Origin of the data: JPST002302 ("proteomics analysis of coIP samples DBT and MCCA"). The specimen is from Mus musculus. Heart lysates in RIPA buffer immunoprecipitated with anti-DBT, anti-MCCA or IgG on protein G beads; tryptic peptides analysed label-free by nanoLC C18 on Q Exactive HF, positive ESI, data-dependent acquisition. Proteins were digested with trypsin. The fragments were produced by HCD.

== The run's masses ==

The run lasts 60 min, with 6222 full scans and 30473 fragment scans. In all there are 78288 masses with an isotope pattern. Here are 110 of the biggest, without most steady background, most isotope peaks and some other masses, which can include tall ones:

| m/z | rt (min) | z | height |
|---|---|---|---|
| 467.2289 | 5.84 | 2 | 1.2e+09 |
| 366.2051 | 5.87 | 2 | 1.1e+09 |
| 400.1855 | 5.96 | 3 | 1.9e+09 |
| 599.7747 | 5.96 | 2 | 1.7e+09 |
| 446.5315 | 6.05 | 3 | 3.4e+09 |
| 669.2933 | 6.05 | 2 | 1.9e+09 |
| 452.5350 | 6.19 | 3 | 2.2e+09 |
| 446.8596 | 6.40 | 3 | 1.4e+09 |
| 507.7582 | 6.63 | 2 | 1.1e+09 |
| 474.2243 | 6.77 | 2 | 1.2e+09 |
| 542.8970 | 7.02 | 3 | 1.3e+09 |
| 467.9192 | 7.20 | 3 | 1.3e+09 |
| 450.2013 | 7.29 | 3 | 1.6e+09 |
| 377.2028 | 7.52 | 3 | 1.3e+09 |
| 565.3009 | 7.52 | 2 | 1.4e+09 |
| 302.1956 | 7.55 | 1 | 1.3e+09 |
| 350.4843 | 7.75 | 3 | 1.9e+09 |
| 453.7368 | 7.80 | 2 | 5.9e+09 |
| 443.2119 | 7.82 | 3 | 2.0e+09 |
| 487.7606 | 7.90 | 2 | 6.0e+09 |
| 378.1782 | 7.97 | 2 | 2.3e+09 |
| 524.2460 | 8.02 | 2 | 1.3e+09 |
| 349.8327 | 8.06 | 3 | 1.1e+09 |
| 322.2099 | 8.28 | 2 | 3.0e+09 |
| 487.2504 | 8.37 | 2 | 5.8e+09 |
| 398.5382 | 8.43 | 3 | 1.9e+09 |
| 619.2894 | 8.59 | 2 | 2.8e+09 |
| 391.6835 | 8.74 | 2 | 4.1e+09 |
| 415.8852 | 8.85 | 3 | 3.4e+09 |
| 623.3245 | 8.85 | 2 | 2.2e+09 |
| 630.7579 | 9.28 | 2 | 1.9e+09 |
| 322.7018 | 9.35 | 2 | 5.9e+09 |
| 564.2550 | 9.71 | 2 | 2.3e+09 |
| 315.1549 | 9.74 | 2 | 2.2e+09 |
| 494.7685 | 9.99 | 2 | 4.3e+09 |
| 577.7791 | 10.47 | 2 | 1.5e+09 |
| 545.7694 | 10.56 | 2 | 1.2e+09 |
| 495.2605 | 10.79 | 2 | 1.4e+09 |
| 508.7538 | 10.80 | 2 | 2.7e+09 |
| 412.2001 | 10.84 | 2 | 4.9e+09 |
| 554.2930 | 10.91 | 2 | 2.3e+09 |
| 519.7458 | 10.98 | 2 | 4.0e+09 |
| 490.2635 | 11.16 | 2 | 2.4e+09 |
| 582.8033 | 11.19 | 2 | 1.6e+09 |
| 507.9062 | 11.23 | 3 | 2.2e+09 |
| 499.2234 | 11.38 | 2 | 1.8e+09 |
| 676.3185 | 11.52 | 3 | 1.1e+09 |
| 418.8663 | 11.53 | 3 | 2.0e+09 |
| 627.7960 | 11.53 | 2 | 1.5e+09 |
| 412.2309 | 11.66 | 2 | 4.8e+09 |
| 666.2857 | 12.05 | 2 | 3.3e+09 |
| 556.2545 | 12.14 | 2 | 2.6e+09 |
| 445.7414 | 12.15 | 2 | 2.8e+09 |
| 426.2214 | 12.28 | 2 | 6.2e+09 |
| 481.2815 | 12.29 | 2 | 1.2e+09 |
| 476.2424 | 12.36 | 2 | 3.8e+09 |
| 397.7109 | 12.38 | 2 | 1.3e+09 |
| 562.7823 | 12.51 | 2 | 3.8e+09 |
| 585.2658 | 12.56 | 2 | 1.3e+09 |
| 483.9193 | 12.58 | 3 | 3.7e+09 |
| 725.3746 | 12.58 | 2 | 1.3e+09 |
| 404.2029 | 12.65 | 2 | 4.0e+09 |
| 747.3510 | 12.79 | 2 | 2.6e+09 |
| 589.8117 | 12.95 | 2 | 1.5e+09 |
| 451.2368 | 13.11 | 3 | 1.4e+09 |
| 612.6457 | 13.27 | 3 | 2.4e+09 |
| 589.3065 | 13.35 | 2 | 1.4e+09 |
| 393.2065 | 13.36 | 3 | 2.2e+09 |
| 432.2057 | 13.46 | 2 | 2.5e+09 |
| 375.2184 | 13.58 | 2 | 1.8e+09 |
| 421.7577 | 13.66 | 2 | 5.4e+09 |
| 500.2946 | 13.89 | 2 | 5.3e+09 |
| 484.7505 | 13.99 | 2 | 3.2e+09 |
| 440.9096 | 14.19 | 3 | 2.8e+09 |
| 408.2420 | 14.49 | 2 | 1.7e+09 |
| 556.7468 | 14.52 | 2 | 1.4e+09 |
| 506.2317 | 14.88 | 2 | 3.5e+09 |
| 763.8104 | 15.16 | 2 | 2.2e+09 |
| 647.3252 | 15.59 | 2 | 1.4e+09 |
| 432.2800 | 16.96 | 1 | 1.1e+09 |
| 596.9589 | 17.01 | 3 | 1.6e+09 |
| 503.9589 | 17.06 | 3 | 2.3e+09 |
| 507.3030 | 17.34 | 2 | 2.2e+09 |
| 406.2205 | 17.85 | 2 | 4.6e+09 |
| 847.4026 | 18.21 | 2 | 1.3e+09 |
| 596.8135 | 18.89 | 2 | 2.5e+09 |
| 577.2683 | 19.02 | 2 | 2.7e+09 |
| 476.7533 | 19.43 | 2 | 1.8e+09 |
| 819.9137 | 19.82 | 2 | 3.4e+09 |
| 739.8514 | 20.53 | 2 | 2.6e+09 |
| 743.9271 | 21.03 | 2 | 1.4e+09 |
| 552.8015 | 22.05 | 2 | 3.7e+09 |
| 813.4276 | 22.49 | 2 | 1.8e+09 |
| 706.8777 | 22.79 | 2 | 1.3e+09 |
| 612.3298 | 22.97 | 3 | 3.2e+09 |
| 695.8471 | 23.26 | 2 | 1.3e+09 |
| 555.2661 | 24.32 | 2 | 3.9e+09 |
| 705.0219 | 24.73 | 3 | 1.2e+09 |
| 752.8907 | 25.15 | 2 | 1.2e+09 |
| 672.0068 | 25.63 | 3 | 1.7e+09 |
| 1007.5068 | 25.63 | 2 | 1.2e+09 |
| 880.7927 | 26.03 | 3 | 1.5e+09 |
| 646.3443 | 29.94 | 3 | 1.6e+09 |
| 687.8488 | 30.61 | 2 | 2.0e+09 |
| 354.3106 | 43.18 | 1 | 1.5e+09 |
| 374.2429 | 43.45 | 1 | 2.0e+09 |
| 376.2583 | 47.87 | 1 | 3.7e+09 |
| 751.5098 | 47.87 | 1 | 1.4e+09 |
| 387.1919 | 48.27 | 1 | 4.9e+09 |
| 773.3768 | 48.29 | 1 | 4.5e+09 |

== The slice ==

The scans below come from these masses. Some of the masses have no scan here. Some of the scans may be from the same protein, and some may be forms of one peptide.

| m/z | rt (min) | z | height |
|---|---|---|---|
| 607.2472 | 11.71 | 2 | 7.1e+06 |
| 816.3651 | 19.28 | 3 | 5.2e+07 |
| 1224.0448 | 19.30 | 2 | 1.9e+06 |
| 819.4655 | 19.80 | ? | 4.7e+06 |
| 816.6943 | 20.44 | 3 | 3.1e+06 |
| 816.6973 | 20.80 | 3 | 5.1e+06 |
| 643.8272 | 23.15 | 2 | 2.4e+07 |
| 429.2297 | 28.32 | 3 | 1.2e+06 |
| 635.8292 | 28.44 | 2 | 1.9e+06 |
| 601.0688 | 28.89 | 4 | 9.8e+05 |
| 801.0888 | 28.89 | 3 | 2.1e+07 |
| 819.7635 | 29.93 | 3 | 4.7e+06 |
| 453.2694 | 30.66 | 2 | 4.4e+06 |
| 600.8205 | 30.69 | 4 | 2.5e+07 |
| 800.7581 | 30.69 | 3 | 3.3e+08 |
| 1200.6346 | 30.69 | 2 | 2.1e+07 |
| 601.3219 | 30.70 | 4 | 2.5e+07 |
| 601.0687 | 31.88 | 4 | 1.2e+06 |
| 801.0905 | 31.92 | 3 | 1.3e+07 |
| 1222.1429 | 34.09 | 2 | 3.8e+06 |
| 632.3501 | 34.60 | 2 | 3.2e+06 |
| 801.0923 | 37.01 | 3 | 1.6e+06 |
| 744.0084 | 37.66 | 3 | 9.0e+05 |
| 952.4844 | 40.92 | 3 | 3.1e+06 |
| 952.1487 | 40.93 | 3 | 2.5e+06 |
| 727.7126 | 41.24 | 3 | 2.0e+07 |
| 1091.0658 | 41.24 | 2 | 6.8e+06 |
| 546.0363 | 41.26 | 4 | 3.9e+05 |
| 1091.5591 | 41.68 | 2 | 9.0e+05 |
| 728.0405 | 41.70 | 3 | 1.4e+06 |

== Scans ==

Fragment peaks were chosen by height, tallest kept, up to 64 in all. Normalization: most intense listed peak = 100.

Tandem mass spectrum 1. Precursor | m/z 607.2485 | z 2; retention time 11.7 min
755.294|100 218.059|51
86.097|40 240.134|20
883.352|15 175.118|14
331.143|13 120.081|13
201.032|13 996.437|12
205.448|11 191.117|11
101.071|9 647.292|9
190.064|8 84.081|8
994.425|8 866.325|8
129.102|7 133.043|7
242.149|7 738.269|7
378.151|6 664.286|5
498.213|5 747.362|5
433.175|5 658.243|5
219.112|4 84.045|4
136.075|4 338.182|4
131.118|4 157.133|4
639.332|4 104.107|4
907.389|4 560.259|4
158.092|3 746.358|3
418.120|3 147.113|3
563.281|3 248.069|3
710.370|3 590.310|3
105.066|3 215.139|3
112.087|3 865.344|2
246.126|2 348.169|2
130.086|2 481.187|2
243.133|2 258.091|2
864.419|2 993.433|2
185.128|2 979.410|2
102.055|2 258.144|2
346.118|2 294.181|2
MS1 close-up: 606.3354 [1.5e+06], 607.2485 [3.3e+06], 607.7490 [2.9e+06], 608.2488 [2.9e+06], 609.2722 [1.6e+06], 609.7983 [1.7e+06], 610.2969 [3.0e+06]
Likeliest peptide: GC(+57.02)LQPC(+57.02)C(+57.02)YR
Match confidence: 99%
Next best: nothing close
Peak identities: 175.118 y1 +R | 338.182 y2 +Y | 498.213 y3 +C(+57.02) | 658.243 y4 +C(+57.02) | 755.294 y5 +P | 378.151 y5++ | 883.352 y6 +Q | 996.437 y7 +L | 218.059 b2 +GC(+57.02) | 331.143 b3 +L | 158.092 y1-NH3 | 481.187 y3-NH3 | 738.269 y5-NH3 | 866.325 y6-NH3 | 979.410 y7-NH3 | 190.064 a2 | 242.149 int(LQ) | 258.091 int(PC(+57.02)) | 418.120 int(PC(+57.02)C(+57.02)) | 84.045 Q-NH3 immonium | 86.097 L/I immonium | 101.071 Q immonium | 112.087 R-NH3 immonium | 133.043 C(cam) immonium | 136.075 Y immonium

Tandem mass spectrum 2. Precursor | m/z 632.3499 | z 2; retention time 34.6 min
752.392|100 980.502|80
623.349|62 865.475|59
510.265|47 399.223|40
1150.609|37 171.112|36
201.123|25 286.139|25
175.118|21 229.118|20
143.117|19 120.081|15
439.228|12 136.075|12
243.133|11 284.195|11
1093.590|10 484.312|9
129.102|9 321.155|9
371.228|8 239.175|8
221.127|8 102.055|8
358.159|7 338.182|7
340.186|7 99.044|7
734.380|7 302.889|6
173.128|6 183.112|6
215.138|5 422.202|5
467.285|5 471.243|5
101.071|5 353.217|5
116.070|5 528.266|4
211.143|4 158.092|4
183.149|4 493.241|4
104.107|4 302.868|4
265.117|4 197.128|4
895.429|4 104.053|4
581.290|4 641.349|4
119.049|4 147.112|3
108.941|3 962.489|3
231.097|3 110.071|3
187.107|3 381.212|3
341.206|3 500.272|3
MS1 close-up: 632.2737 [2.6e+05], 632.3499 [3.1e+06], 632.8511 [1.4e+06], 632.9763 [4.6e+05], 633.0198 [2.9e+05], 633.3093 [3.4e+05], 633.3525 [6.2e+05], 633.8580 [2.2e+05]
Likeliest peptide: LGLDIEIATYR
Match confidence: 99%
Next best: nothing close
Peak identities: 175.118 y1 +R | 338.182 y2 +Y | 439.228 y3 +T | 510.265 y4 +A | 623.349 y5 +I | 752.392 y6 +E | 865.475 y7 +I | 980.502 y8 +D | 1093.590 y9 +L | 1150.609 y10 +G | 171.112 b2 +LG | 284.195 b3 +L | 399.223 b4 +D | 641.349 b6 +IE | 158.092 y1-NH3 | 321.155 y2-NH3 | 422.202 y3-NH3 | 493.241 y4-NH3 | 734.380 y6-H2O | 962.489 y8-H2O | 381.212 b4-H2O | 143.117 a2 | 371.228 a4 | 201.123 int(LD-CO) | 215.138 int(IE-CO) | 229.118 int(LD) | 243.133 int(IE) | 265.117 int(TY) | 286.139 int(GLD) | 358.159 int(DIE) | 471.243 int(LDIE) | 102.055 E immonium | 136.075 Y immonium

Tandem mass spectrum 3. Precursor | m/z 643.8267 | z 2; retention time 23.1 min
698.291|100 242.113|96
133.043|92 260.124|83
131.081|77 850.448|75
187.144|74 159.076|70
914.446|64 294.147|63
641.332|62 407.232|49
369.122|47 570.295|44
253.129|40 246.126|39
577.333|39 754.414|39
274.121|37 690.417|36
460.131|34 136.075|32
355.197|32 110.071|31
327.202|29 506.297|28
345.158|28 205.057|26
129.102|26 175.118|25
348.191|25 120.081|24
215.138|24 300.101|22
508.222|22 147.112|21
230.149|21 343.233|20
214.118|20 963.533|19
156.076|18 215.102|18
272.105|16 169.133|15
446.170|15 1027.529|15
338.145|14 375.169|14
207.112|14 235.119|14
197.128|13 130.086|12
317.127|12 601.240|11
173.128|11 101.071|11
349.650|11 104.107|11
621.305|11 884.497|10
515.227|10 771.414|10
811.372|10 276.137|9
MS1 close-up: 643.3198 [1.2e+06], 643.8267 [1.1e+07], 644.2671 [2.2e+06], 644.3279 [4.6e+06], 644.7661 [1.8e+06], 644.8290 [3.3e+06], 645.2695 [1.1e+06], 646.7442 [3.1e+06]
Likeliest peptide: SATLC(+57.02)IAYLM(+15.99)K
Match confidence: 98%
Next best: nothing close
Peak identities: 147.112 y1 +K | 294.147 y2 +M(+15.99) | 407.232 y3 +L | 570.295 y4 +Y | 641.332 y5 +A | 754.414 y6 +I | 914.446 y7 +C(+57.02) | 1027.529 y8 +L | 159.076 b2 +SA | 260.124 b3 +T | 129.102 y1-H2O | 130.086 y1-NH3 | 230.149 y2-CH4SO | 276.137 y2-H2O | 343.233 y3-CH4SO | 506.297 y4-CH4SO | 577.333 y5-CH4SO | 690.417 y6-CH4SO | 850.448 y7-CH4SO | 963.533 y8-CH4SO | 242.113 b3-H2O | 355.197 b4-H2O | 515.227 b5-H2O | 131.081 a2 | 345.158 int(C(+57.02)IA) | 348.191 int(IAY) | 375.169 int(TLC(+57.02)) | 508.222 int(C(+57.02)IAY) | 133.043 C(cam) immonium | 136.075 Y immonium

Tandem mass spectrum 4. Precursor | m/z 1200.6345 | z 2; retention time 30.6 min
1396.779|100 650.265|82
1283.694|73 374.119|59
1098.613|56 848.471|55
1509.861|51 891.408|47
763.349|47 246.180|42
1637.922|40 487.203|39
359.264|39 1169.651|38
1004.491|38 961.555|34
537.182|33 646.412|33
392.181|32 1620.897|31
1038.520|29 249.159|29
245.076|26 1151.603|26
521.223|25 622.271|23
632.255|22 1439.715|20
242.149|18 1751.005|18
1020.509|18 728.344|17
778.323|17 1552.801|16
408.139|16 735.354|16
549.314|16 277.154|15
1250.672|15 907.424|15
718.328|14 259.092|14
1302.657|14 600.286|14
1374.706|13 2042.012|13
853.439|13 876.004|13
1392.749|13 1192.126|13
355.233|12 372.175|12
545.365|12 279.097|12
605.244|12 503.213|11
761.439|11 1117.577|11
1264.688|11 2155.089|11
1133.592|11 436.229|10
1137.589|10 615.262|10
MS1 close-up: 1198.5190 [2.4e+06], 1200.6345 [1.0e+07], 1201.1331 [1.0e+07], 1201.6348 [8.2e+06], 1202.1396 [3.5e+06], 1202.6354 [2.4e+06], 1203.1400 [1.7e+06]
Likeliest peptide: LYDEEIQILNAHISDTSVIVK
Match confidence: 99%
Next best: nothing close
Peak identities: 246.180 y2 +VK | 359.264 y3 +I | 545.365 y5 +SV | 646.412 y6 +T | 761.439 y7 +D | 848.471 y8 +S | 961.555 y9 +I | 1098.613 y10 +H | 1169.651 y11 +A | 1283.694 y12 +N | 1396.779 y13 +L | 1509.861 y14 +I | 1637.922 y15 +Q | 1751.005 y16 +I | 876.004 y16++ | 277.154 b2 +LY | 392.181 b3 +D | 521.223 b4 +E | 650.265 b5 +E | 763.349 b6 +I | 891.408 b7 +Q | 1004.491 b8 +I | 1117.577 b9 +L | 1302.657 b11 +NA | 1439.715 b12 +H | 1552.801 b13 +I | 2042.012 b18 | 2155.089 b19 +I | 1620.897 y15-NH3 | 503.213 b4-H2O | 632.255 b5-H2O | 249.159 a2 | 622.271 a5 | 735.354 a6 | 1192.126 parent-NH3++ | 242.149 int(IQ) | 245.076 int(DE) | 259.092 int(EE) | 279.097 int(YD) | 355.233 int(IQI) | 372.175 int(EEI) | 374.119 int(DEE) | 408.139 int(YDE) | 436.229 int(LNAH) | 487.203 int(DEEI) | 537.182 int(YDEE)

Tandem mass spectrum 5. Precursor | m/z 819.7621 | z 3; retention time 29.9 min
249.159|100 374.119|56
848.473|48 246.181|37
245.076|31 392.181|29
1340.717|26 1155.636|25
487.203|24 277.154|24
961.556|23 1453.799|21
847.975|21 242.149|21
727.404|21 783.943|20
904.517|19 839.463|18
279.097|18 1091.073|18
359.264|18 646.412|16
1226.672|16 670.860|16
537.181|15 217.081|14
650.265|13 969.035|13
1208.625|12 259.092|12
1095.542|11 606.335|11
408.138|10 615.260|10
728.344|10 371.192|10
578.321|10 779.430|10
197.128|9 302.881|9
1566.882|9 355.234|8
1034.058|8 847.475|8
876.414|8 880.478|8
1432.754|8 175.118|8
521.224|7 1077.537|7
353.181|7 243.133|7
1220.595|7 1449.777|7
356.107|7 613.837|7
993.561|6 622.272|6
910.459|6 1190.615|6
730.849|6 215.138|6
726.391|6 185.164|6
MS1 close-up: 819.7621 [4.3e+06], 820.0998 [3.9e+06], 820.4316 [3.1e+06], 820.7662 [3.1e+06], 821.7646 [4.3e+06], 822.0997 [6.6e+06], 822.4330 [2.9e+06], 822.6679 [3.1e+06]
Compared with scan 4, this peptide measures about 57.01 Da heavier. Shared peaks include scan 4's b3, b4, b5, y2, y3, y6, y8 and y9. Shifted by that mass: scan 4's y10 to 1155.636, y11 to 1226.672, y12 to 1340.717, y13 to 1453.799, y14 to 1566.882.
Likeliest peptide: LYDEEIQILNAH(+57.02)ISDTSVIVK
Match confidence: 90%
Next best: nothing close
Peak identities: 246.181 y2 +VK | 359.264 y3 +I | 646.412 y6 +TSV | 848.473 y8 +SD | 961.556 y9 +I | 1155.636 y10 +H(+57.02) | 578.321 y10++ | 1226.672 y11 +A | 613.837 y11++ | 1340.717 y12 +N | 670.860 y12++ | 1453.799 y13 +L | 727.404 y13++ | 1566.882 y14 +I | 783.943 y14++ | 847.975 y15++ +Q | 904.517 y16++ +I | 969.035 y17++ +E | 1091.073 y19++ +DE | 277.154 b2 +LY | 392.181 b3 +D | 521.224 b4 +E | 650.265 b5 +E | 839.463 y15-NH3++ | 249.159 a2 | 622.272 a5 | 215.138 int(EI-CO) | 217.081 int(DT) | 242.149 int(IQ) | 243.133 int(EI) | 245.076 int(DE) | 259.092 int(EE) | 279.097 int(YD) | 353.181 int(EIQ-H2O) | 355.234 int(IQI) | 356.107 int(DEE-H2O) | 371.192 int(EIQ) | 374.119 int(DEE) | 408.138 int(YDE) | 487.203 int(DEEI) | 537.181 int(YDEE)

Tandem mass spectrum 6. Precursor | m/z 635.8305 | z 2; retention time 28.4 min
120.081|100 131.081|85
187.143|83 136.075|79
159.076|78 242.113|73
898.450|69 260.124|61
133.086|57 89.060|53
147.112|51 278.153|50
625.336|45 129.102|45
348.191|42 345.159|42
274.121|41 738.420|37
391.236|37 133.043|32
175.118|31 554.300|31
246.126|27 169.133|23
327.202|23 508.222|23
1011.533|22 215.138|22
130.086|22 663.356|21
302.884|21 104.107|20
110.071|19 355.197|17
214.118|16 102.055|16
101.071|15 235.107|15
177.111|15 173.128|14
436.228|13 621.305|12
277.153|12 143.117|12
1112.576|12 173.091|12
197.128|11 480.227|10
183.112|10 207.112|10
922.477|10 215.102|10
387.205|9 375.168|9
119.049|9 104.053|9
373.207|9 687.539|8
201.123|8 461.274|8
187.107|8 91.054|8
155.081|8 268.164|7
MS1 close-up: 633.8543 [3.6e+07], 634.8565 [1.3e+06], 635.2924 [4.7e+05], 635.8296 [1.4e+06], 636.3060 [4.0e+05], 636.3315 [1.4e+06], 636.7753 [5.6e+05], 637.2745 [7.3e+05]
Compared with scan 3, the neutral mass is about 15.99 Da lighter. Shared peaks include that scan's b2, b3 and y1. Moved by the same mass: scan 3's y2 to 278.153, y3 to 391.236, y4 to 554.300, y5 to 625.336, y6 to 738.420.
Likeliest peptide: SATLC(+57.02)IAYLMK
Match confidence: 98%
Next best: nothing close
Peak identities: 147.112 y1 +K | 278.153 y2 +M | 391.236 y3 +L | 554.300 y4 +Y | 625.336 y5 +A | 738.420 y6 +I | 898.450 y7 +C(+57.02) | 1011.533 y8 +L | 1112.576 y9 +T | 159.076 b2 +SA | 260.124 b3 +T | 373.207 b4 +L | 129.102 y1-H2O | 130.086 y1-NH3 | 242.113 b3-H2O | 355.197 b4-H2O | 131.081 a2 | 155.081 int(AT-H2O) | 173.091 int(AT) | 187.143 int(TL-CO) | 197.128 int(TL-H2O) | 207.112 int(AY-CO) | 215.138 int(TL) | 235.107 int(AY) | 246.126 int(LC(+57.02)-CO) | 274.121 int(LC(+57.02)) | 277.153 int(YL) | 345.159 int(C(+57.02)IA) | 348.191 int(IAY) | 375.168 int(TLC(+57.02)) | 387.205 int(LC(+57.02)I) | 461.274 int(IAYL) | 508.222 int(C(+57.02)IAY) | 104.053 M immonium | 133.043 C(cam) immonium | 136.075 Y immonium

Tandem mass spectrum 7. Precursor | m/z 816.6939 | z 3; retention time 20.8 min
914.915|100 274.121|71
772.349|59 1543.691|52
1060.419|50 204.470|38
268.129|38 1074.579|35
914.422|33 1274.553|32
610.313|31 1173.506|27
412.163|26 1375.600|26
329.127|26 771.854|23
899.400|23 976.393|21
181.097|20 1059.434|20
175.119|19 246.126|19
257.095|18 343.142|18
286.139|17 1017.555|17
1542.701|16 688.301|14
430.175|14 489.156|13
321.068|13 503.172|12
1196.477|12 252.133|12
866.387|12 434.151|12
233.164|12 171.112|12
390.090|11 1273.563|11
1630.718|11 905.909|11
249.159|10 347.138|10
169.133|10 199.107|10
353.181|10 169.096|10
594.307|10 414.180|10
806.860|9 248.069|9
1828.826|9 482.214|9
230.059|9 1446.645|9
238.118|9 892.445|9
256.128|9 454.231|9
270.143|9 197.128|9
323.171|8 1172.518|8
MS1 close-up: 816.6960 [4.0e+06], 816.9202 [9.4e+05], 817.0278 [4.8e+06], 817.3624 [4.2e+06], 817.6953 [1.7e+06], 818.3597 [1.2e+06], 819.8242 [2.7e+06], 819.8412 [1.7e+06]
Likeliest peptide: no reliable match

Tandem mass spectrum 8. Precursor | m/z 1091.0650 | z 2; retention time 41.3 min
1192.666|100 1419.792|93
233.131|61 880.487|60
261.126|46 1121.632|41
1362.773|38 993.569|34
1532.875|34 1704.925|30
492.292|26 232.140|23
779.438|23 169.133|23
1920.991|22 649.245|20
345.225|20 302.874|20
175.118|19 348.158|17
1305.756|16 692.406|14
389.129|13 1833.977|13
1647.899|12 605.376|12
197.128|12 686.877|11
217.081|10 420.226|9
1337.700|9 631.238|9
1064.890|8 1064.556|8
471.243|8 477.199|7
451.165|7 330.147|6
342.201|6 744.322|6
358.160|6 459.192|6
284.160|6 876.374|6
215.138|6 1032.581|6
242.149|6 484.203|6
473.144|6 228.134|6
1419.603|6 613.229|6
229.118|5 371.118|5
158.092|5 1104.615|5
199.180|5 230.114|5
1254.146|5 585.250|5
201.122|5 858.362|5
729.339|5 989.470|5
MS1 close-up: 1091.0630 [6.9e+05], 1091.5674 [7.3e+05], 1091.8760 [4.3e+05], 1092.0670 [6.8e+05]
Likeliest peptide: M(+15.99)ISEGDIGGIAQITSSLFLGR
Match confidence: 99%
Next best: nothing close
Peak identities: 175.118 y1 +R | 232.140 y2 +G | 345.225 y3 +L | 492.292 y4 +F | 605.376 y5 +L | 692.406 y6 +S | 779.438 y7 +S | 880.487 y8 +T | 993.569 y9 +I | 1121.632 y10 +Q | 1192.666 y11 +A | 1305.756 y12 +I | 1362.773 y13 +G | 1419.792 y14 +G | 1532.875 y15 +I | 1647.899 y16 +D | 1704.925 y17 +G | 1833.977 y18 +E | 1920.991 y19 +S | 261.126 b2 +M(+15.99)I | 348.158 b3 +S | 477.199 b4 +E | 649.245 b6 +GD | 876.374 b9 +IGG | 158.092 y1-NH3 | 197.128 b2-CH4SO | 284.160 b3-CH4SO | 330.147 b3-H2O | 459.192 b4-H2O | 585.250 b6-CH4SO | 631.238 b6-H2O | 744.322 b7-H2O | 858.362 b9-H2O | 233.131 a2 | 201.122 int(IS) | 215.138 int(IT) | 217.081 int(SE) | 228.134 int(IGG) | 229.118 int(DI) | 242.149 int(QI) | 389.129 int(SEGD)

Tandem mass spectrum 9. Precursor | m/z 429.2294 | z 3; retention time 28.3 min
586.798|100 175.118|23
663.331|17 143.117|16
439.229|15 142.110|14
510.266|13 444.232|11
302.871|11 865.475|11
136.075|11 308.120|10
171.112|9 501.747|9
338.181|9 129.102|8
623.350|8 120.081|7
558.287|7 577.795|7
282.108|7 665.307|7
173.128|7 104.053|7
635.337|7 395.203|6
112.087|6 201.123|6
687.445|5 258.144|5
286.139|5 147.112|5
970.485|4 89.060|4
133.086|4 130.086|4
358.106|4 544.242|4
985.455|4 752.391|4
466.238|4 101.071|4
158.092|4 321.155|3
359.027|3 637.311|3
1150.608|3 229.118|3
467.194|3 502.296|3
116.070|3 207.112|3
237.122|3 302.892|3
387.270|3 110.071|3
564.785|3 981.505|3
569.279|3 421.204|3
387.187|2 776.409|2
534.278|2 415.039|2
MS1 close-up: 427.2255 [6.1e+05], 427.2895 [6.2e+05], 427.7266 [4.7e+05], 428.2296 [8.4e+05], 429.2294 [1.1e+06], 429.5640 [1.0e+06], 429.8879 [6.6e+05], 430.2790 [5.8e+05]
Compared with scan 2, this peptide measures about 21.98 Da heavier. Recurring here: scan 2's b2, y1, y2, y3, y4, y5, y6 and y7. Moved by the same mass: that scan's b4 to 421.204, b6 to 663.331.
Likeliest peptide: LGLDIEIATYR and a sodium ion in place of a proton (+21.982 Da), position not fixed by the fragments
Match confidence: 90%
Next best: nothing close
Peak identities: 175.118 y1 +R | 338.181 y2 +Y | 439.229 y3 +T | 510.266 y4 +A | 623.350 y5 +I | 752.391 y6 +E | 865.475 y7 +I | 501.747 y8++ +D(+21.98) | 558.287 y9++ +L | 586.798 y10++ +G | 171.112 b2 +LG | 421.204 b4 +LD(+21.98) | 663.331 b6 +IE | 776.409 b7 +I | 158.092 y1-NH3 | 321.155 y2-NH3 | 985.455 y8-NH3 | 577.795 y10-H2O++ | 143.117 a2 | 635.337 a6 | 308.120 int(GLD(+21.98)) | 112.087 R-NH3 immonium | 136.075 Y immonium

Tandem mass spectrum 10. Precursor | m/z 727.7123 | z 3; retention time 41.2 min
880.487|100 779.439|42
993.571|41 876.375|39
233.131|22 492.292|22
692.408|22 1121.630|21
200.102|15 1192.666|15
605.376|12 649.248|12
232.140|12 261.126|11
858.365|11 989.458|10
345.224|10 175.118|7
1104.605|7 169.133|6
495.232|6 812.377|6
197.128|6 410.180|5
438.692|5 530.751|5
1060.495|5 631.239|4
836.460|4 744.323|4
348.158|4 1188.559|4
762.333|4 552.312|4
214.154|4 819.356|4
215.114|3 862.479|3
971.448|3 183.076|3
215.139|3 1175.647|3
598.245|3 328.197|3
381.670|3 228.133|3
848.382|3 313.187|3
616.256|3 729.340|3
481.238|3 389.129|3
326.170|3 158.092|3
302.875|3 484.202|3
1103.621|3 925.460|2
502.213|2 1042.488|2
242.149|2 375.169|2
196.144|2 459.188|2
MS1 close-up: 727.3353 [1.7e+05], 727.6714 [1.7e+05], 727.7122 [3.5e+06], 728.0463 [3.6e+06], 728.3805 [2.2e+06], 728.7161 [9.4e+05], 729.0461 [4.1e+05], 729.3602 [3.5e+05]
Same neutral mass as scan 8, in a different charge state and at about the same time. Shared peaks include scan 8's y4, y5, y6, y7, y8, y9, y10 and y11.
Likeliest peptide: M(+15.99)ISEGDIGGIAQITSSLFLGR
Match confidence: 99%
Next best: nothing close
Peak identities: 175.118 y1 +R | 232.140 y2 +G | 345.224 y3 +L | 492.292 y4 +F | 605.376 y5 +L | 692.408 y6 +S | 779.439 y7 +S | 880.487 y8 +T | 993.571 y9 +I | 1121.630 y10 +Q | 1192.666 y11 +A | 261.126 b2 +M(+15.99)I | 348.158 b3 +S | 649.248 b6 +EGD | 762.333 b7 +I | 819.356 b8 +G | 876.375 b9 +G | 989.458 b10 +I | 1060.495 b11 +A | 1188.559 b12 +Q | 158.092 y1-NH3 | 215.114 y2-NH3 | 328.197 y3-NH3 | 862.479 y8-H2O | 1103.621 y10-H2O | 1104.605 y10-NH3 | 552.312 y10-H2O++ | 1175.647 y11-NH3 | 197.128 b2-CH4SO | 459.188 b4-H2O | 631.239 b6-H2O | 744.323 b7-H2O | 812.377 b9-CH4SO | 858.365 b9-H2O | 925.460 b10-CH4SO | 971.448 b10-H2O | 1042.488 b11-H2O | 233.131 a2 | 848.382 a9 | 200.102 int(AQ) | 214.154 int(QI-CO) | 215.139 int(IT) | 228.133 int(IGG) | 242.149 int(QI) | 313.187 int(IAQ) | 389.129 int(SEGD)

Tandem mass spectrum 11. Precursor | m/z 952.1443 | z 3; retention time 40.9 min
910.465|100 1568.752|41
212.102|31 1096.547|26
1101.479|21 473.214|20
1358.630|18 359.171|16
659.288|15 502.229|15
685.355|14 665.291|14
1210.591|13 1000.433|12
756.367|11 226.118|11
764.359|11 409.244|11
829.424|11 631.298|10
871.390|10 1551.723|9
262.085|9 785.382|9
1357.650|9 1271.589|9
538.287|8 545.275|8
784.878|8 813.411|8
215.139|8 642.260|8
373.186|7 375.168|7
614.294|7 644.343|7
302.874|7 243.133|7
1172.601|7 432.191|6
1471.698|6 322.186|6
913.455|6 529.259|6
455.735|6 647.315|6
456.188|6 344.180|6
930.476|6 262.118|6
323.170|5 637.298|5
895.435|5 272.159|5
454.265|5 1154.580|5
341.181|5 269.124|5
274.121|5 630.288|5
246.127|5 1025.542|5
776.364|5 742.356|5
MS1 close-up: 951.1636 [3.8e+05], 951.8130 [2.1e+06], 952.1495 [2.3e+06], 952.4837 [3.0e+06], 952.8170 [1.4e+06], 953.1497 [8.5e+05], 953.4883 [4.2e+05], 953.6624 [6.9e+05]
Likeliest peptide: GITC(+57.02)VINATIEIPNFNWPQFEYVK with an M+1 precursor
Match confidence: 98%
Next best: nothing close
Peak identities: 409.244 y3 +YVK | 538.287 y4 +E | 685.355 y5 +F | 813.411 y6 +Q | 910.465 y7 +P | 455.735 y7++ | 1096.547 y8 +W | 1210.591 y9 +N | 1357.650 y10 +F | 1471.698 y11 +N | 1568.752 y12 +P | 784.878 y12++ | 272.159 b3 +GIT | 432.191 b4 +C(+57.02) | 644.343 b6 +VI | 829.424 b8 +NA | 930.476 b9 +T | 1172.601 b11 +IE | 1551.723 y12-NH3 | 776.364 y12-NH3++ | 1025.542 b10-H2O | 1154.580 b11-H2O | 212.102 int(PN) | 215.139 int(IT) | 226.118 int(PQ) | 243.133 int(IE) | 262.085 int(TC(+57.02)) | 262.118 int(NF) | 344.180 int(TIE) | 359.171 int(PNF) | 373.186 int(PQF) | 375.168 int(ITC(+57.02)) | 473.214 int(PNFN) | 502.229 int(PQFE) | 665.291 int(PQFEY) | 764.359 int(PQFEYV) | 785.382 y12++ iso1

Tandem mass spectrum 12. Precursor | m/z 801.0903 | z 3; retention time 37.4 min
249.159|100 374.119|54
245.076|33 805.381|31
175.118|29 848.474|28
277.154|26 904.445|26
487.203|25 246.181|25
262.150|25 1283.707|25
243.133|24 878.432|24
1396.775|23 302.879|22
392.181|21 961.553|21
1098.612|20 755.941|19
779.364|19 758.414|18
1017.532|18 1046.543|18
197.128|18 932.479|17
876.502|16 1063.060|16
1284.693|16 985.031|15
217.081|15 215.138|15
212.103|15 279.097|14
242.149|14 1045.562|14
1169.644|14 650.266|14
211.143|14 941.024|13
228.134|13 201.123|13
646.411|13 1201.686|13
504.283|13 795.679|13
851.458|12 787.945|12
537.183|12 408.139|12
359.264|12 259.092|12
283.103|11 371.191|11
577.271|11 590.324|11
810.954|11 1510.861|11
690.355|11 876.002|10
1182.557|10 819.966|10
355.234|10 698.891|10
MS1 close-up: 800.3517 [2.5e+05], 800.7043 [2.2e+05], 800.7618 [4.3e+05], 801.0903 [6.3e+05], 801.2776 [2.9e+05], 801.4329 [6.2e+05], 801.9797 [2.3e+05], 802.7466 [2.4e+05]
Against scan 4, this peptide measures about 0.99 Da heavier. Shared peaks include scan 4's y3, y6, y8, y9, y10, y11, y12 and y13. Shifted by that mass, divided by the ion's charge: scan 4's y16++ to 876.502.
Likeliest peptide: LYDEEIQ(+0.98)ILNAHISDTSVIVK
Match confidence: 70%
Next best: LYDEEIQILNAHISDTSVIVK with an M+1 precursor (prob. 20%)
The 1 Da shift has two readings: isotope or deamidation.
Peak identities (top candidate): 246.181 y2 +VK | 359.264 y3 +I | 646.411 y6 +TSV | 848.474 y8 +SD | 961.553 y9 +I | 1098.612 y10 +H | 1169.644 y11 +A | 1283.707 y12 +N | 1396.775 y13 +L | 698.891 y13++ | 819.966 y15++ +Q(+0.98)I | 876.502 y16++ +I | 941.024 y17++ +E | 1063.060 y19++ +DE | 277.154 b2 +LY | 392.181 b3 +D | 650.266 b5 +EE | 878.432 b15++ | 810.954 y15-H2O++ | 249.159 a2 | 374.119 int(DEE) | 408.139 int(YDE) | 487.203 int(DEEI) | 537.183 int(YDEE)

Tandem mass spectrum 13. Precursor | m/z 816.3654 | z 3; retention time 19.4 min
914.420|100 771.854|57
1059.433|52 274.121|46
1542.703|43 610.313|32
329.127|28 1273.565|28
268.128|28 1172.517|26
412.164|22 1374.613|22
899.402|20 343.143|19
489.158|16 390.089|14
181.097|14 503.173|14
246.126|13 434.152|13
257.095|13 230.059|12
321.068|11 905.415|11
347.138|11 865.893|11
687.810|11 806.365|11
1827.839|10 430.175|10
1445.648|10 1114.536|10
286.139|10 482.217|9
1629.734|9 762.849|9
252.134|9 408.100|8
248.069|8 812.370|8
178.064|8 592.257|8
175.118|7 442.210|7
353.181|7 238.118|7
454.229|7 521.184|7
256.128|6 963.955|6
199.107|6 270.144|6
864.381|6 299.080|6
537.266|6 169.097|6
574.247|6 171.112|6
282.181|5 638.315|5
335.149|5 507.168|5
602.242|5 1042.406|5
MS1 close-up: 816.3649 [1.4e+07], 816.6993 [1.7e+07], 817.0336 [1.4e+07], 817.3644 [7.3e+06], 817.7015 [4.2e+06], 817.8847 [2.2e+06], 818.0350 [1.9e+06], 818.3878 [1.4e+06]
Likeliest peptide: LC(+57.02)C(+57.02)SVPTSPATTIC(+57.02)SSDKFC(+57.02)R
Match confidence: 99%
Next best: nothing close
Peak identities: 175.118 y1 +R | 335.149 y2 +C(+57.02) | 482.217 y3 +F | 610.313 y4 +K | 812.370 y6 +SD | 899.402 y7 +S | 1059.433 y8 +C(+57.02) | 1172.517 y9 +I | 1273.565 y10 +T | 1374.613 y11 +T | 687.810 y11++ | 1445.648 y12 +A | 1542.703 y13 +P | 771.854 y13++ | 1629.734 y14 +S | 865.893 y15++ +T | 1827.839 y16 +P | 914.420 y16++ | 963.955 y17++ +V | 274.121 b2 +LC(+57.02) | 434.152 b3 +C(+57.02) | 521.184 b4 +S | 1042.406 y8-NH3 | 762.849 y13-H2O++ | 806.365 y14-H2O++ | 905.415 y16-H2O++ | 503.173 b4-H2O | 602.242 b5-H2O | 246.126 a2 | 169.097 int(PA) | 171.112 int(PT-CO) | 181.097 int(PT-H2O) | 199.107 int(PT) | 230.059 int(C(+57.02)S-H2O) | 238.118 int(SPA-H2O) | 248.069 int(C(+57.02)S) | 252.134 int(PAT-H2O) | 256.128 int(SPA) | 268.128 int(PTS-H2O) | 270.144 int(PAT) | 286.139 int(PTS) | 321.068 int(C(+57.02)C(+57.02)) | 329.127 int(C(+57.02)SV-H2O) | 347.138 int(C(+57.02)SV) | 390.089 int(C(+57.02)C(+57.02)S-H2O) | 408.100 int(C(+57.02)C(+57.02)S) | 454.229 int(PTSPA) | 507.168 int(C(+57.02)C(+57.02)SV)

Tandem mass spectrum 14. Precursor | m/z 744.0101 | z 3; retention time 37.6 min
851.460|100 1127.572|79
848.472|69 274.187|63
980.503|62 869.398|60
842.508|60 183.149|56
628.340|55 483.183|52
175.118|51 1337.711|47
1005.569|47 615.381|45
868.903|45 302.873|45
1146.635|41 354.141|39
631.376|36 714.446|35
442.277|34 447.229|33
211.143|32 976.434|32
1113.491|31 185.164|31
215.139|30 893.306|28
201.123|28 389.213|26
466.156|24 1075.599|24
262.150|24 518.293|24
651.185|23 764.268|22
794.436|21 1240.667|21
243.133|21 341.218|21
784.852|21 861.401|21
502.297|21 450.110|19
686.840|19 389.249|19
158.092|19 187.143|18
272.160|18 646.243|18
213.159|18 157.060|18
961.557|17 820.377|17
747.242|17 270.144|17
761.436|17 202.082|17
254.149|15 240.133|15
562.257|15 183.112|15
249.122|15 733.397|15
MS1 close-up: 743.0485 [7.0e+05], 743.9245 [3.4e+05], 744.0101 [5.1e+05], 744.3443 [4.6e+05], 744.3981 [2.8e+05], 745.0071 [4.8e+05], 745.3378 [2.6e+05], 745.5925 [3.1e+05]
Likeliest peptide: C(+57.02)C(+57.02)ESNLEPLFEGYIETLR
Match confidence: 99%
Next best: nothing close
Peak identities: 175.118 y1 +R | 389.249 y3 +TL | 518.293 y4 +E | 631.376 y5 +I | 794.436 y6 +Y | 851.460 y7 +G | 980.503 y8 +E | 1127.572 y9 +F | 1337.711 y11 +PL | 450.110 b3 +C(+57.02)C(+57.02)E | 651.185 b5 +SN | 764.268 b6 +L | 893.306 b7 +E | 158.092 y1-NH3 | 389.213 y6-NH3++ | 747.242 b6-NH3

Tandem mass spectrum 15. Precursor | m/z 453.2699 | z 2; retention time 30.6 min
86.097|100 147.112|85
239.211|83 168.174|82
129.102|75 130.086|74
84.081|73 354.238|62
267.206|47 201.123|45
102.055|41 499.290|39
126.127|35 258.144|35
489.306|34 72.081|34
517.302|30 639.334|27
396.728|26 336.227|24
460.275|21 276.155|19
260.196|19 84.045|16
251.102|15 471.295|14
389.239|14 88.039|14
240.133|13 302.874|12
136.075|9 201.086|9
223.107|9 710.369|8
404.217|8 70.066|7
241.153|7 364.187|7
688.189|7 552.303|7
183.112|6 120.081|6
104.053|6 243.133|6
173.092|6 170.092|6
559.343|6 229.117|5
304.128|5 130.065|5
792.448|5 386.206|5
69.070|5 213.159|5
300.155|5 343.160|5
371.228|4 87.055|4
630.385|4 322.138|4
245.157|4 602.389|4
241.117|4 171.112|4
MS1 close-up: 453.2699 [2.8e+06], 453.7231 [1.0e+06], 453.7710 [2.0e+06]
Likeliest peptide: (+42.01)-VVYILEK
Match confidence: 85%
Next best: nothing close
Peak identities: 147.112 y1 +K | 276.155 y2 +E | 389.239 y3 +L | 241.153 b2 +(+42.01)-VV | 404.217 b3 +Y | 517.302 b4 +I | 630.385 b5 +L | 129.102 y1-H2O | 130.086 y1-NH3 | 258.144 y2-H2O | 371.228 y3-H2O | 386.206 b3-H2O | 499.290 b4-H2O | 213.159 a2 | 489.306 a4 | 602.389 a5 | 72.081 V immonium | 84.045 E-H2O immonium | 84.081 K-NH3 immonium | 86.097 L/I immonium | 102.055 E immonium | 136.075 Y immonium

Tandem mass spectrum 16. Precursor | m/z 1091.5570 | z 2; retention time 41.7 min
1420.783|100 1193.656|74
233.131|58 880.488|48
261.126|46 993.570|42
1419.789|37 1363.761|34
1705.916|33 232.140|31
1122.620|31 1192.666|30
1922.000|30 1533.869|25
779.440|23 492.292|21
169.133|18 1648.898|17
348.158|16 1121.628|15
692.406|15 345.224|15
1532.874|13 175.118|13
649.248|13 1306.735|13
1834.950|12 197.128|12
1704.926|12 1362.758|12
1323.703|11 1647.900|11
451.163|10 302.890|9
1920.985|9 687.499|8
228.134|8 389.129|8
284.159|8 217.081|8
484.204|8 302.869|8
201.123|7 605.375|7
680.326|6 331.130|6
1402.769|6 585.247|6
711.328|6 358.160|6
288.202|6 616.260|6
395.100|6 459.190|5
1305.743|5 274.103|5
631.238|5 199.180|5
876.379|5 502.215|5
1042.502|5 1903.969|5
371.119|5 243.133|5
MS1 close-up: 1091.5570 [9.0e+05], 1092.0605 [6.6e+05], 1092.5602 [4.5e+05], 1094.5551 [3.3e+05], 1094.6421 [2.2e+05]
Compared with scan 8, this peptide measures about 0.98 Da heavier. Shared peaks include scan 8's y2, y3, y4, y5, y6, y7, y8 and y9. Moved by the same mass: that scan's y10 to 1122.620, y11 to 1193.656, y12 to 1306.735, y13 to 1363.761, y14 to 1420.783.
Likeliest peptide: M(+15.99)ISEGDIGGIAQ(+0.98)ITSSLFLGR
Match confidence: 95%
Next best: nothing close
Peak identities: 175.118 y1 +R | 232.140 y2 +G | 345.224 y3 +L | 492.292 y4 +F | 605.375 y5 +L | 692.406 y6 +S | 779.440 y7 +S | 880.488 y8 +T | 993.570 y9 +I | 1122.620 y10 +Q(+0.98) | 1193.656 y11 +A | 1306.735 y12 +I | 1363.761 y13 +G | 1420.783 y14 +G | 1533.869 y15 +I | 1648.898 y16 +D | 1705.916 y17 +G | 1834.950 y18 +E | 1922.000 y19 +S | 261.126 b2 +M(+15.99)I | 348.158 b3 +S | 649.248 b6 +EGD | 876.379 b9 +IGG | 1402.769 y14-H2O | 1903.969 y19-H2O | 197.128 b2-CH4SO | 284.159 b3-CH4SO | 459.190 b4-H2O | 585.247 b6-CH4SO | 631.238 b6-H2O | 233.131 a2 | 201.123 int(IS) | 217.081 int(SE) | 228.134 int(IGG) | 243.133 int(Q(+0.98)I) | 274.103 int(SEG) | 389.129 int(SEGD)

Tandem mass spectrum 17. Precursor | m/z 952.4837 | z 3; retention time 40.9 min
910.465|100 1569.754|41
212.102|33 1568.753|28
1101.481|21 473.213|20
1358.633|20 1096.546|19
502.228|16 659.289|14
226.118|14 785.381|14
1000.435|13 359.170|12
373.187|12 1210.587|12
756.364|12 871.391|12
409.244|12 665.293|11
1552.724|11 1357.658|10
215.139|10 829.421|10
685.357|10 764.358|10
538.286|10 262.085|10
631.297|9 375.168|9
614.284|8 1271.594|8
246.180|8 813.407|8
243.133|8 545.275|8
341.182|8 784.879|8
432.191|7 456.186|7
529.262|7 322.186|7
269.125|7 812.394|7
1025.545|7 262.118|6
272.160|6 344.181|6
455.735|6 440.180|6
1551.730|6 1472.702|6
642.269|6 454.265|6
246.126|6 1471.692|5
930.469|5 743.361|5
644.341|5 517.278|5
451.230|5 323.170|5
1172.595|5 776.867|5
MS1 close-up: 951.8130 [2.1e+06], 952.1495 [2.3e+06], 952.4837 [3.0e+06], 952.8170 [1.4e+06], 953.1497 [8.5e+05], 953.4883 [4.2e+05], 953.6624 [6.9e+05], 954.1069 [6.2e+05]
Likeliest peptide: GITC(+57.02)VINATIEIPNFNWPQFEYVK with an M+2 precursor
Match confidence: 98%
Next best: nothing close
Peak identities: 246.180 y2 +VK | 409.244 y3 +Y | 538.286 y4 +E | 685.357 y5 +F | 813.407 y6 +Q | 910.465 y7 +P | 455.735 y7++ | 1096.546 y8 +W | 1210.587 y9 +N | 1357.658 y10 +F | 1471.692 y11 +N | 1568.753 y12 +P | 784.879 y12++ | 272.160 b3 +GIT | 432.191 b4 +C(+57.02) | 644.341 b6 +VI | 829.421 b8 +NA | 930.469 b9 +T | 1172.595 b11 +IE | 1551.730 y12-NH3 | 812.394 b8-NH3 | 1025.545 b10-H2O | 344.181 int(TIE) | 359.170 int(PNF) | 373.187 int(C(+57.02)VI) | 375.168 int(ITC(+57.02)) | 440.180 int(FEY) | 473.213 int(PNFN) | 502.228 int(PQFE) | 659.289 int(PNFNW) | 665.293 int(PQFEY) | 764.358 int(PQFEYV) | 785.381 y12++ iso1 | 1472.702 y11 iso1 | 1552.724 y12-NH3 iso1 | 1569.754 y12 iso1

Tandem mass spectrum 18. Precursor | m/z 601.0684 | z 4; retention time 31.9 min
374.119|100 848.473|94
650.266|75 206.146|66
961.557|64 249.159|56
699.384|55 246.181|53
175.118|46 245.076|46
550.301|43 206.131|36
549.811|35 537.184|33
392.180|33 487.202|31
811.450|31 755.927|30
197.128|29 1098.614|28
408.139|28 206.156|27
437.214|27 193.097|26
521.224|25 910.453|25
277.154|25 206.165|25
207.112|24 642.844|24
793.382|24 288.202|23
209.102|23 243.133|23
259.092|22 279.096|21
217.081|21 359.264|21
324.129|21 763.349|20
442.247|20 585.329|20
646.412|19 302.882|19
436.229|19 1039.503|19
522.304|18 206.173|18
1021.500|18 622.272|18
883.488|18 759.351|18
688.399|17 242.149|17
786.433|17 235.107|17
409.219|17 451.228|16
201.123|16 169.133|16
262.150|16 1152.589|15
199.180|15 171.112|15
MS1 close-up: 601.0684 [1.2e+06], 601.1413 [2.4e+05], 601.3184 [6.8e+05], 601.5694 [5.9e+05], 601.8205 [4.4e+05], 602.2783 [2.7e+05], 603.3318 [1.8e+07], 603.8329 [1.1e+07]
Against scan 4, this peptide measures about 0.99 Da heavier. The peaks in common include scan 4's b5, b6, y2, y3, y6, y8, y9 and y10.
Likeliest peptide: LYDEEIQILN(+0.98)AHISDTSVIVK
Match confidence: 98%
Next best: nothing close
Peak identities: 246.181 y2 +VK | 359.264 y3 +I | 646.412 y6 +TSV | 848.473 y8 +SD | 961.557 y9 +I | 1098.614 y10 +H | 549.811 y10++ | 585.329 y11++ +A | 642.844 y12++ +N(+0.98) | 699.384 y13++ +L | 755.927 y14++ +I | 277.154 b2 +LY | 392.180 b3 +D | 521.224 b4 +E | 650.266 b5 +E | 763.349 b6 +I | 811.450 y15-NH3++ | 249.159 a2 | 622.272 a5 | 324.129 int(N(+0.98)AH) | 374.119 int(DEE) | 408.139 int(YDE) | 409.219 int(AHIS) | 437.214 int(LN(+0.98)AH) | 487.202 int(DEEI) | 537.184 int(YDEE)

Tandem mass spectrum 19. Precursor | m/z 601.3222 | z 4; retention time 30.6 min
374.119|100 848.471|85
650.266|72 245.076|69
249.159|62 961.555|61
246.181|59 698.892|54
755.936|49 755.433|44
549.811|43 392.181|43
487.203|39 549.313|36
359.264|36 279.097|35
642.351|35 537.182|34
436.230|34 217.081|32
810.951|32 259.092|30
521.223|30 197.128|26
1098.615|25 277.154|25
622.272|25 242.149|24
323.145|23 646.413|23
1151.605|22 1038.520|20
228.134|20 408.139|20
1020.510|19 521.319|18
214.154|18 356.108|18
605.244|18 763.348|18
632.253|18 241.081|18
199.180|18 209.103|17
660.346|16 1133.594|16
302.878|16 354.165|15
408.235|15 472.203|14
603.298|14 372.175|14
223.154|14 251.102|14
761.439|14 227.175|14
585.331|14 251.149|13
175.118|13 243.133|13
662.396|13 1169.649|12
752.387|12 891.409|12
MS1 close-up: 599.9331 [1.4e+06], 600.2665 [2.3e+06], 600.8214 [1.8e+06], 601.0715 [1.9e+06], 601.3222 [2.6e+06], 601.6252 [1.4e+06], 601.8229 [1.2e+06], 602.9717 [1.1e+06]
Likeliest peptide: LYDEEIQILNAHISDTSVIVK with an M+2 precursor
Match confidence: 99%
Next best: nothing close
Peak identities: 246.181 y2 +VK | 359.264 y3 +I | 646.413 y6 +TSV | 761.439 y7 +D | 848.471 y8 +S | 961.555 y9 +I | 1098.615 y10 +H | 549.811 y10++ | 1169.649 y11 +A | 585.331 y11++ | 642.351 y12++ +N | 698.892 y13++ +L | 755.433 y14++ +I | 277.154 b2 +LY | 392.181 b3 +D | 521.223 b4 +E | 650.266 b5 +E | 763.348 b6 +I | 891.409 b7 +Q | 810.951 y15-NH3++ | 632.253 b5-H2O | 249.159 a2 | 622.272 a5 | 199.180 int(IL-CO) | 209.103 int(AH) | 214.154 int(IQ-CO) | 217.081 int(DT) | 223.154 int(HI-CO) | 227.175 int(IL) | 228.134 int(LN) | 241.081 int(EE-H2O) | 242.149 int(IQ) | 243.133 int(EI) | 245.076 int(DE) | 251.102 int(YD-CO) | 251.149 int(HI) | 259.092 int(EE) | 279.097 int(YD) | 323.145 int(NAH) | 354.165 int(EEI-H2O) | 356.108 int(DEE-H2O) | 372.175 int(EEI) | 374.119 int(DEE) | 408.139 int(YDE) | 436.230 int(LNAH) | 487.203 int(DEEI) | 537.182 int(YDEE) | 755.936 y14++ iso1

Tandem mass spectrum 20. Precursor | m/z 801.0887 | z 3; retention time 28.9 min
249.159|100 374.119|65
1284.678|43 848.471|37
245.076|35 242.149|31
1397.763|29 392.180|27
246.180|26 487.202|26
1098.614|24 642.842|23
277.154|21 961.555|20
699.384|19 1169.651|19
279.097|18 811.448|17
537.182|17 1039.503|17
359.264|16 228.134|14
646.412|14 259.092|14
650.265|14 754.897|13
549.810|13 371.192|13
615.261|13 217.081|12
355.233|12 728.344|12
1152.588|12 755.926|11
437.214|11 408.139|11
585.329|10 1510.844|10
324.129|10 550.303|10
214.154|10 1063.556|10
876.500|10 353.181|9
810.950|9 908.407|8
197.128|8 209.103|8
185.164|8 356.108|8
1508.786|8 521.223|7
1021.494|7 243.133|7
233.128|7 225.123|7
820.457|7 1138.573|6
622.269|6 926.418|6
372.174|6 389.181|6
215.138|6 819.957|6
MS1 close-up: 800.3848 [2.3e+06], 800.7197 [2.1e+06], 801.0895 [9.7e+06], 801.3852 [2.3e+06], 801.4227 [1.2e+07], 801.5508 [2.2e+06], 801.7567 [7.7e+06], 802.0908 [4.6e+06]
Same neutral mass as scan 18, at another charge, but 3 min earlier. The peaks in common include scan 18's y8, y9, y10, y10++, y11++, y12++, y13++ and y14++.
Likeliest peptide: LYDEEIQILN(+0.98)AHISDTSVIVK
Match confidence: 99%
Next best: nothing close
Peak identities: 246.180 y2 +VK | 359.264 y3 +I | 646.412 y6 +TSV | 848.471 y8 +SD | 961.555 y9 +I | 1098.614 y10 +H | 549.810 y10++ | 1169.651 y11 +A | 585.329 y11++ | 1284.678 y12 +N(+0.98) | 642.842 y12++ | 1397.763 y13 +L | 699.384 y13++ | 1510.844 y14 +I | 755.926 y14++ | 819.957 y15++ +Q | 876.500 y16++ +I | 277.154 b2 +LY | 392.180 b3 +D | 521.223 b4 +E | 650.265 b5 +E | 810.950 y15-H2O++ | 811.448 y15-NH3++ | 249.159 a2 | 622.269 a5 | 209.103 int(AH) | 214.154 int(IQ-CO) | 215.138 int(EI-CO) | 217.081 int(DT) | 225.123 int(EI-H2O) | 242.149 int(IQ) | 243.133 int(EI) | 245.076 int(DE) | 259.092 int(EE) | 279.097 int(YD) | 324.129 int(N(+0.98)AH) | 353.181 int(EIQ-H2O) | 355.233 int(IQI) | 356.108 int(DEE-H2O) | 371.192 int(EIQ) | 372.174 int(EEI) | 374.119 int(DEE) | 408.139 int(YDE) | 437.214 int(LN(+0.98)AH) | 487.202 int(DEEI) | 537.182 int(YDEE) | 820.457 y15++ iso1

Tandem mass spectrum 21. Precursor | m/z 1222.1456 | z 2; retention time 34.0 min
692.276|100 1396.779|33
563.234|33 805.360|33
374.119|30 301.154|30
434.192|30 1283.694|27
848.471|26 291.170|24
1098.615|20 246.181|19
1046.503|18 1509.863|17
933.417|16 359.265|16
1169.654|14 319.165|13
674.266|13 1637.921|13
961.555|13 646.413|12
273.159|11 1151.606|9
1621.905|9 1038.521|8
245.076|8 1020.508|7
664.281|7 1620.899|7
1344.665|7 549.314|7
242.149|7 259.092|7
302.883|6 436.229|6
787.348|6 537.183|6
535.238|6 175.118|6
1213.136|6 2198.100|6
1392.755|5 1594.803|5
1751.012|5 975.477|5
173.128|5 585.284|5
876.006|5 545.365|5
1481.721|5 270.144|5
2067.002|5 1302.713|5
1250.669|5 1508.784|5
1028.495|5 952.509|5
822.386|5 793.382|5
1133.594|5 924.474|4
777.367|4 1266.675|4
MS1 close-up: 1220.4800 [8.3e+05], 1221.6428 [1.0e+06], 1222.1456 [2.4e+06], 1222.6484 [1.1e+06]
Relative to scan 5, the neutral mass is about 13.99 Da lighter. Recurring here: scan 5's y2, y3, y6, y8 and y9.
Likeliest peptide: (+43.01)-LYDEEIQILNAHISDTSVIVK
Match confidence: 75%
Next best: nothing close
Peak identities: 246.181 y2 +VK | 359.265 y3 +I | 545.365 y5 +SV | 646.413 y6 +T | 848.471 y8 +SD | 961.555 y9 +I | 1098.615 y10 +H | 1169.654 y11 +A | 1283.694 y12 +N | 1396.779 y13 +L | 1509.863 y14 +I | 1637.921 y15 +Q | 1751.012 y16 +I | 876.006 y16++ | 2198.100 b19 | 1266.675 y12-NH3 | 1620.899 y15-NH3 | 2067.002 b18-H2O | 1213.136 parent-H2O++ | 374.119 int(DEE) | 436.229 int(LNAH) | 537.183 int(YDEE) | 1621.905 y15-NH3 iso1

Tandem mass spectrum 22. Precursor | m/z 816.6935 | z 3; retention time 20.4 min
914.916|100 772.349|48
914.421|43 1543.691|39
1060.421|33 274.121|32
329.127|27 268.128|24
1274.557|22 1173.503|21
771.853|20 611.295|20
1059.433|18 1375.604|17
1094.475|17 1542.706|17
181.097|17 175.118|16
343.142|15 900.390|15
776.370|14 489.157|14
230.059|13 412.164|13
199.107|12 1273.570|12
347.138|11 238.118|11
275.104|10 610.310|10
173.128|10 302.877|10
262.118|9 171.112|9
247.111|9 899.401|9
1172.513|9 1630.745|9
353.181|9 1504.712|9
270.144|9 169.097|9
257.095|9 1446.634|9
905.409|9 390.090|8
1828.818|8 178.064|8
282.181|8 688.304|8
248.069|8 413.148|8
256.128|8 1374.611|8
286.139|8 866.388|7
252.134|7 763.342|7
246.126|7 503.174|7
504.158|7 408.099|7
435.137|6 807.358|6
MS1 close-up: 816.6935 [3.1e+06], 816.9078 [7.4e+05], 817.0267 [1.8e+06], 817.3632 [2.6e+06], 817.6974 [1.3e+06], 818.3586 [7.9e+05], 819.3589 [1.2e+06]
Likeliest peptide: not identified

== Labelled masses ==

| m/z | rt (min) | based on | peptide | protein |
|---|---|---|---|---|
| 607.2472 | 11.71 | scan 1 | GC(+57.02)LQPC(+57.02)C(+57.02)YR | - |
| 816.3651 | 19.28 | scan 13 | LC(+57.02)C(+57.02)SVPTSPATTIC(+57.02)SSDKFC(+57.02)R | - |
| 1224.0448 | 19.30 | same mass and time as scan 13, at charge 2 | LC(+57.02)C(+57.02)SVPTSPATTIC(+57.02)SSDKFC(+57.02)R | - |
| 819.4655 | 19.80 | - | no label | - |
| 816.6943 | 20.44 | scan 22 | no label | - |
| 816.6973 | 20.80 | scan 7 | no label | - |
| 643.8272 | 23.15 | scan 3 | SATLC(+57.02)IAYLM(+15.99)K | Dusp14 (or a close relative) |
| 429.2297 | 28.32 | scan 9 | LGLDIEIATYR, carrying a sodium ion in place of a proton (+21.982 Da) at an undetermined site | - |
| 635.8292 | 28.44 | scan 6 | SATLC(+57.02)IAYLMK | Dusp14 (or a close relative) |
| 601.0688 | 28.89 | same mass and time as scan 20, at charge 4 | LYDEEIQILN(+0.98)AHISDTSVIVK | - |
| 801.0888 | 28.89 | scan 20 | LYDEEIQILN(+0.98)AHISDTSVIVK | - |
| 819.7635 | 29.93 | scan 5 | LYDEEIQILNAH(+57.02)ISDTSVIVK | - |
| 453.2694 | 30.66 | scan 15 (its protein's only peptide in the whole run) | (+42.01)-VVYILEK | Dis3l2 (rests on one peptide) |
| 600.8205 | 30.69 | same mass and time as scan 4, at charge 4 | LYDEEIQILNAHISDTSVIVK | - |
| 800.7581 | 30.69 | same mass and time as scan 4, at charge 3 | LYDEEIQILNAHISDTSVIVK | - |
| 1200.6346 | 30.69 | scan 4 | LYDEEIQILNAHISDTSVIVK | - |
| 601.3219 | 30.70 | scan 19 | LYDEEIQILNAHISDTSVIVK with an M+2 precursor | - |
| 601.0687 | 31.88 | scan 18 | LYDEEIQILN(+0.98)AHISDTSVIVK | - |
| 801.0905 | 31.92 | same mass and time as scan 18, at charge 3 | LYDEEIQILN(+0.98)AHISDTSVIVK | - |
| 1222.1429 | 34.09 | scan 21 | (+43.01)-LYDEEIQILNAHISDTSVIVK (uncertain) | - |
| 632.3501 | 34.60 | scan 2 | LGLDIEIATYR | - |
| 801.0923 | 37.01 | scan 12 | LYDEEIQ(+0.98)ILNAHISDTSVIVK (uncertain) | - |
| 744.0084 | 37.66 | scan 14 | C(+57.02)C(+57.02)ESNLEPLFEGYIETLR | - |
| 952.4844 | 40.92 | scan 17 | GITC(+57.02)VINATIEIPNFNWPQFEYVK with an M+2 precursor | Dusp14 |
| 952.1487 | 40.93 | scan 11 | GITC(+57.02)VINATIEIPNFNWPQFEYVK with an M+1 precursor | Dusp14 |
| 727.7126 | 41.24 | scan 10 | M(+15.99)ISEGDIGGIAQITSSLFLGR | Dusp14 |
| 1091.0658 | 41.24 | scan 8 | M(+15.99)ISEGDIGGIAQITSSLFLGR | Dusp14 |
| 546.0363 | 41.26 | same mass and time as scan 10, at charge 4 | M(+15.99)ISEGDIGGIAQITSSLFLGR | Dusp14 |
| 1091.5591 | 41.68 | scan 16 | M(+15.99)ISEGDIGGIAQ(+0.98)ITSSLFLGR | Dusp14 |
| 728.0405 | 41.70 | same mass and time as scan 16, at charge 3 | M(+15.99)ISEGDIGGIAQ(+0.98)ITSSLFLGR | Dusp14 |

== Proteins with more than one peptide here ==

- Scans 3, 6, 8, 10, 11, 16 and 17: 3 peptides of Dual specificity protein phosphatase 14 (Dusp14, Q9JLY7). These scans cover residues 18-38, 52-75 and 118-128 of its 198 residues. 1 of the peptides could also come from a close relative.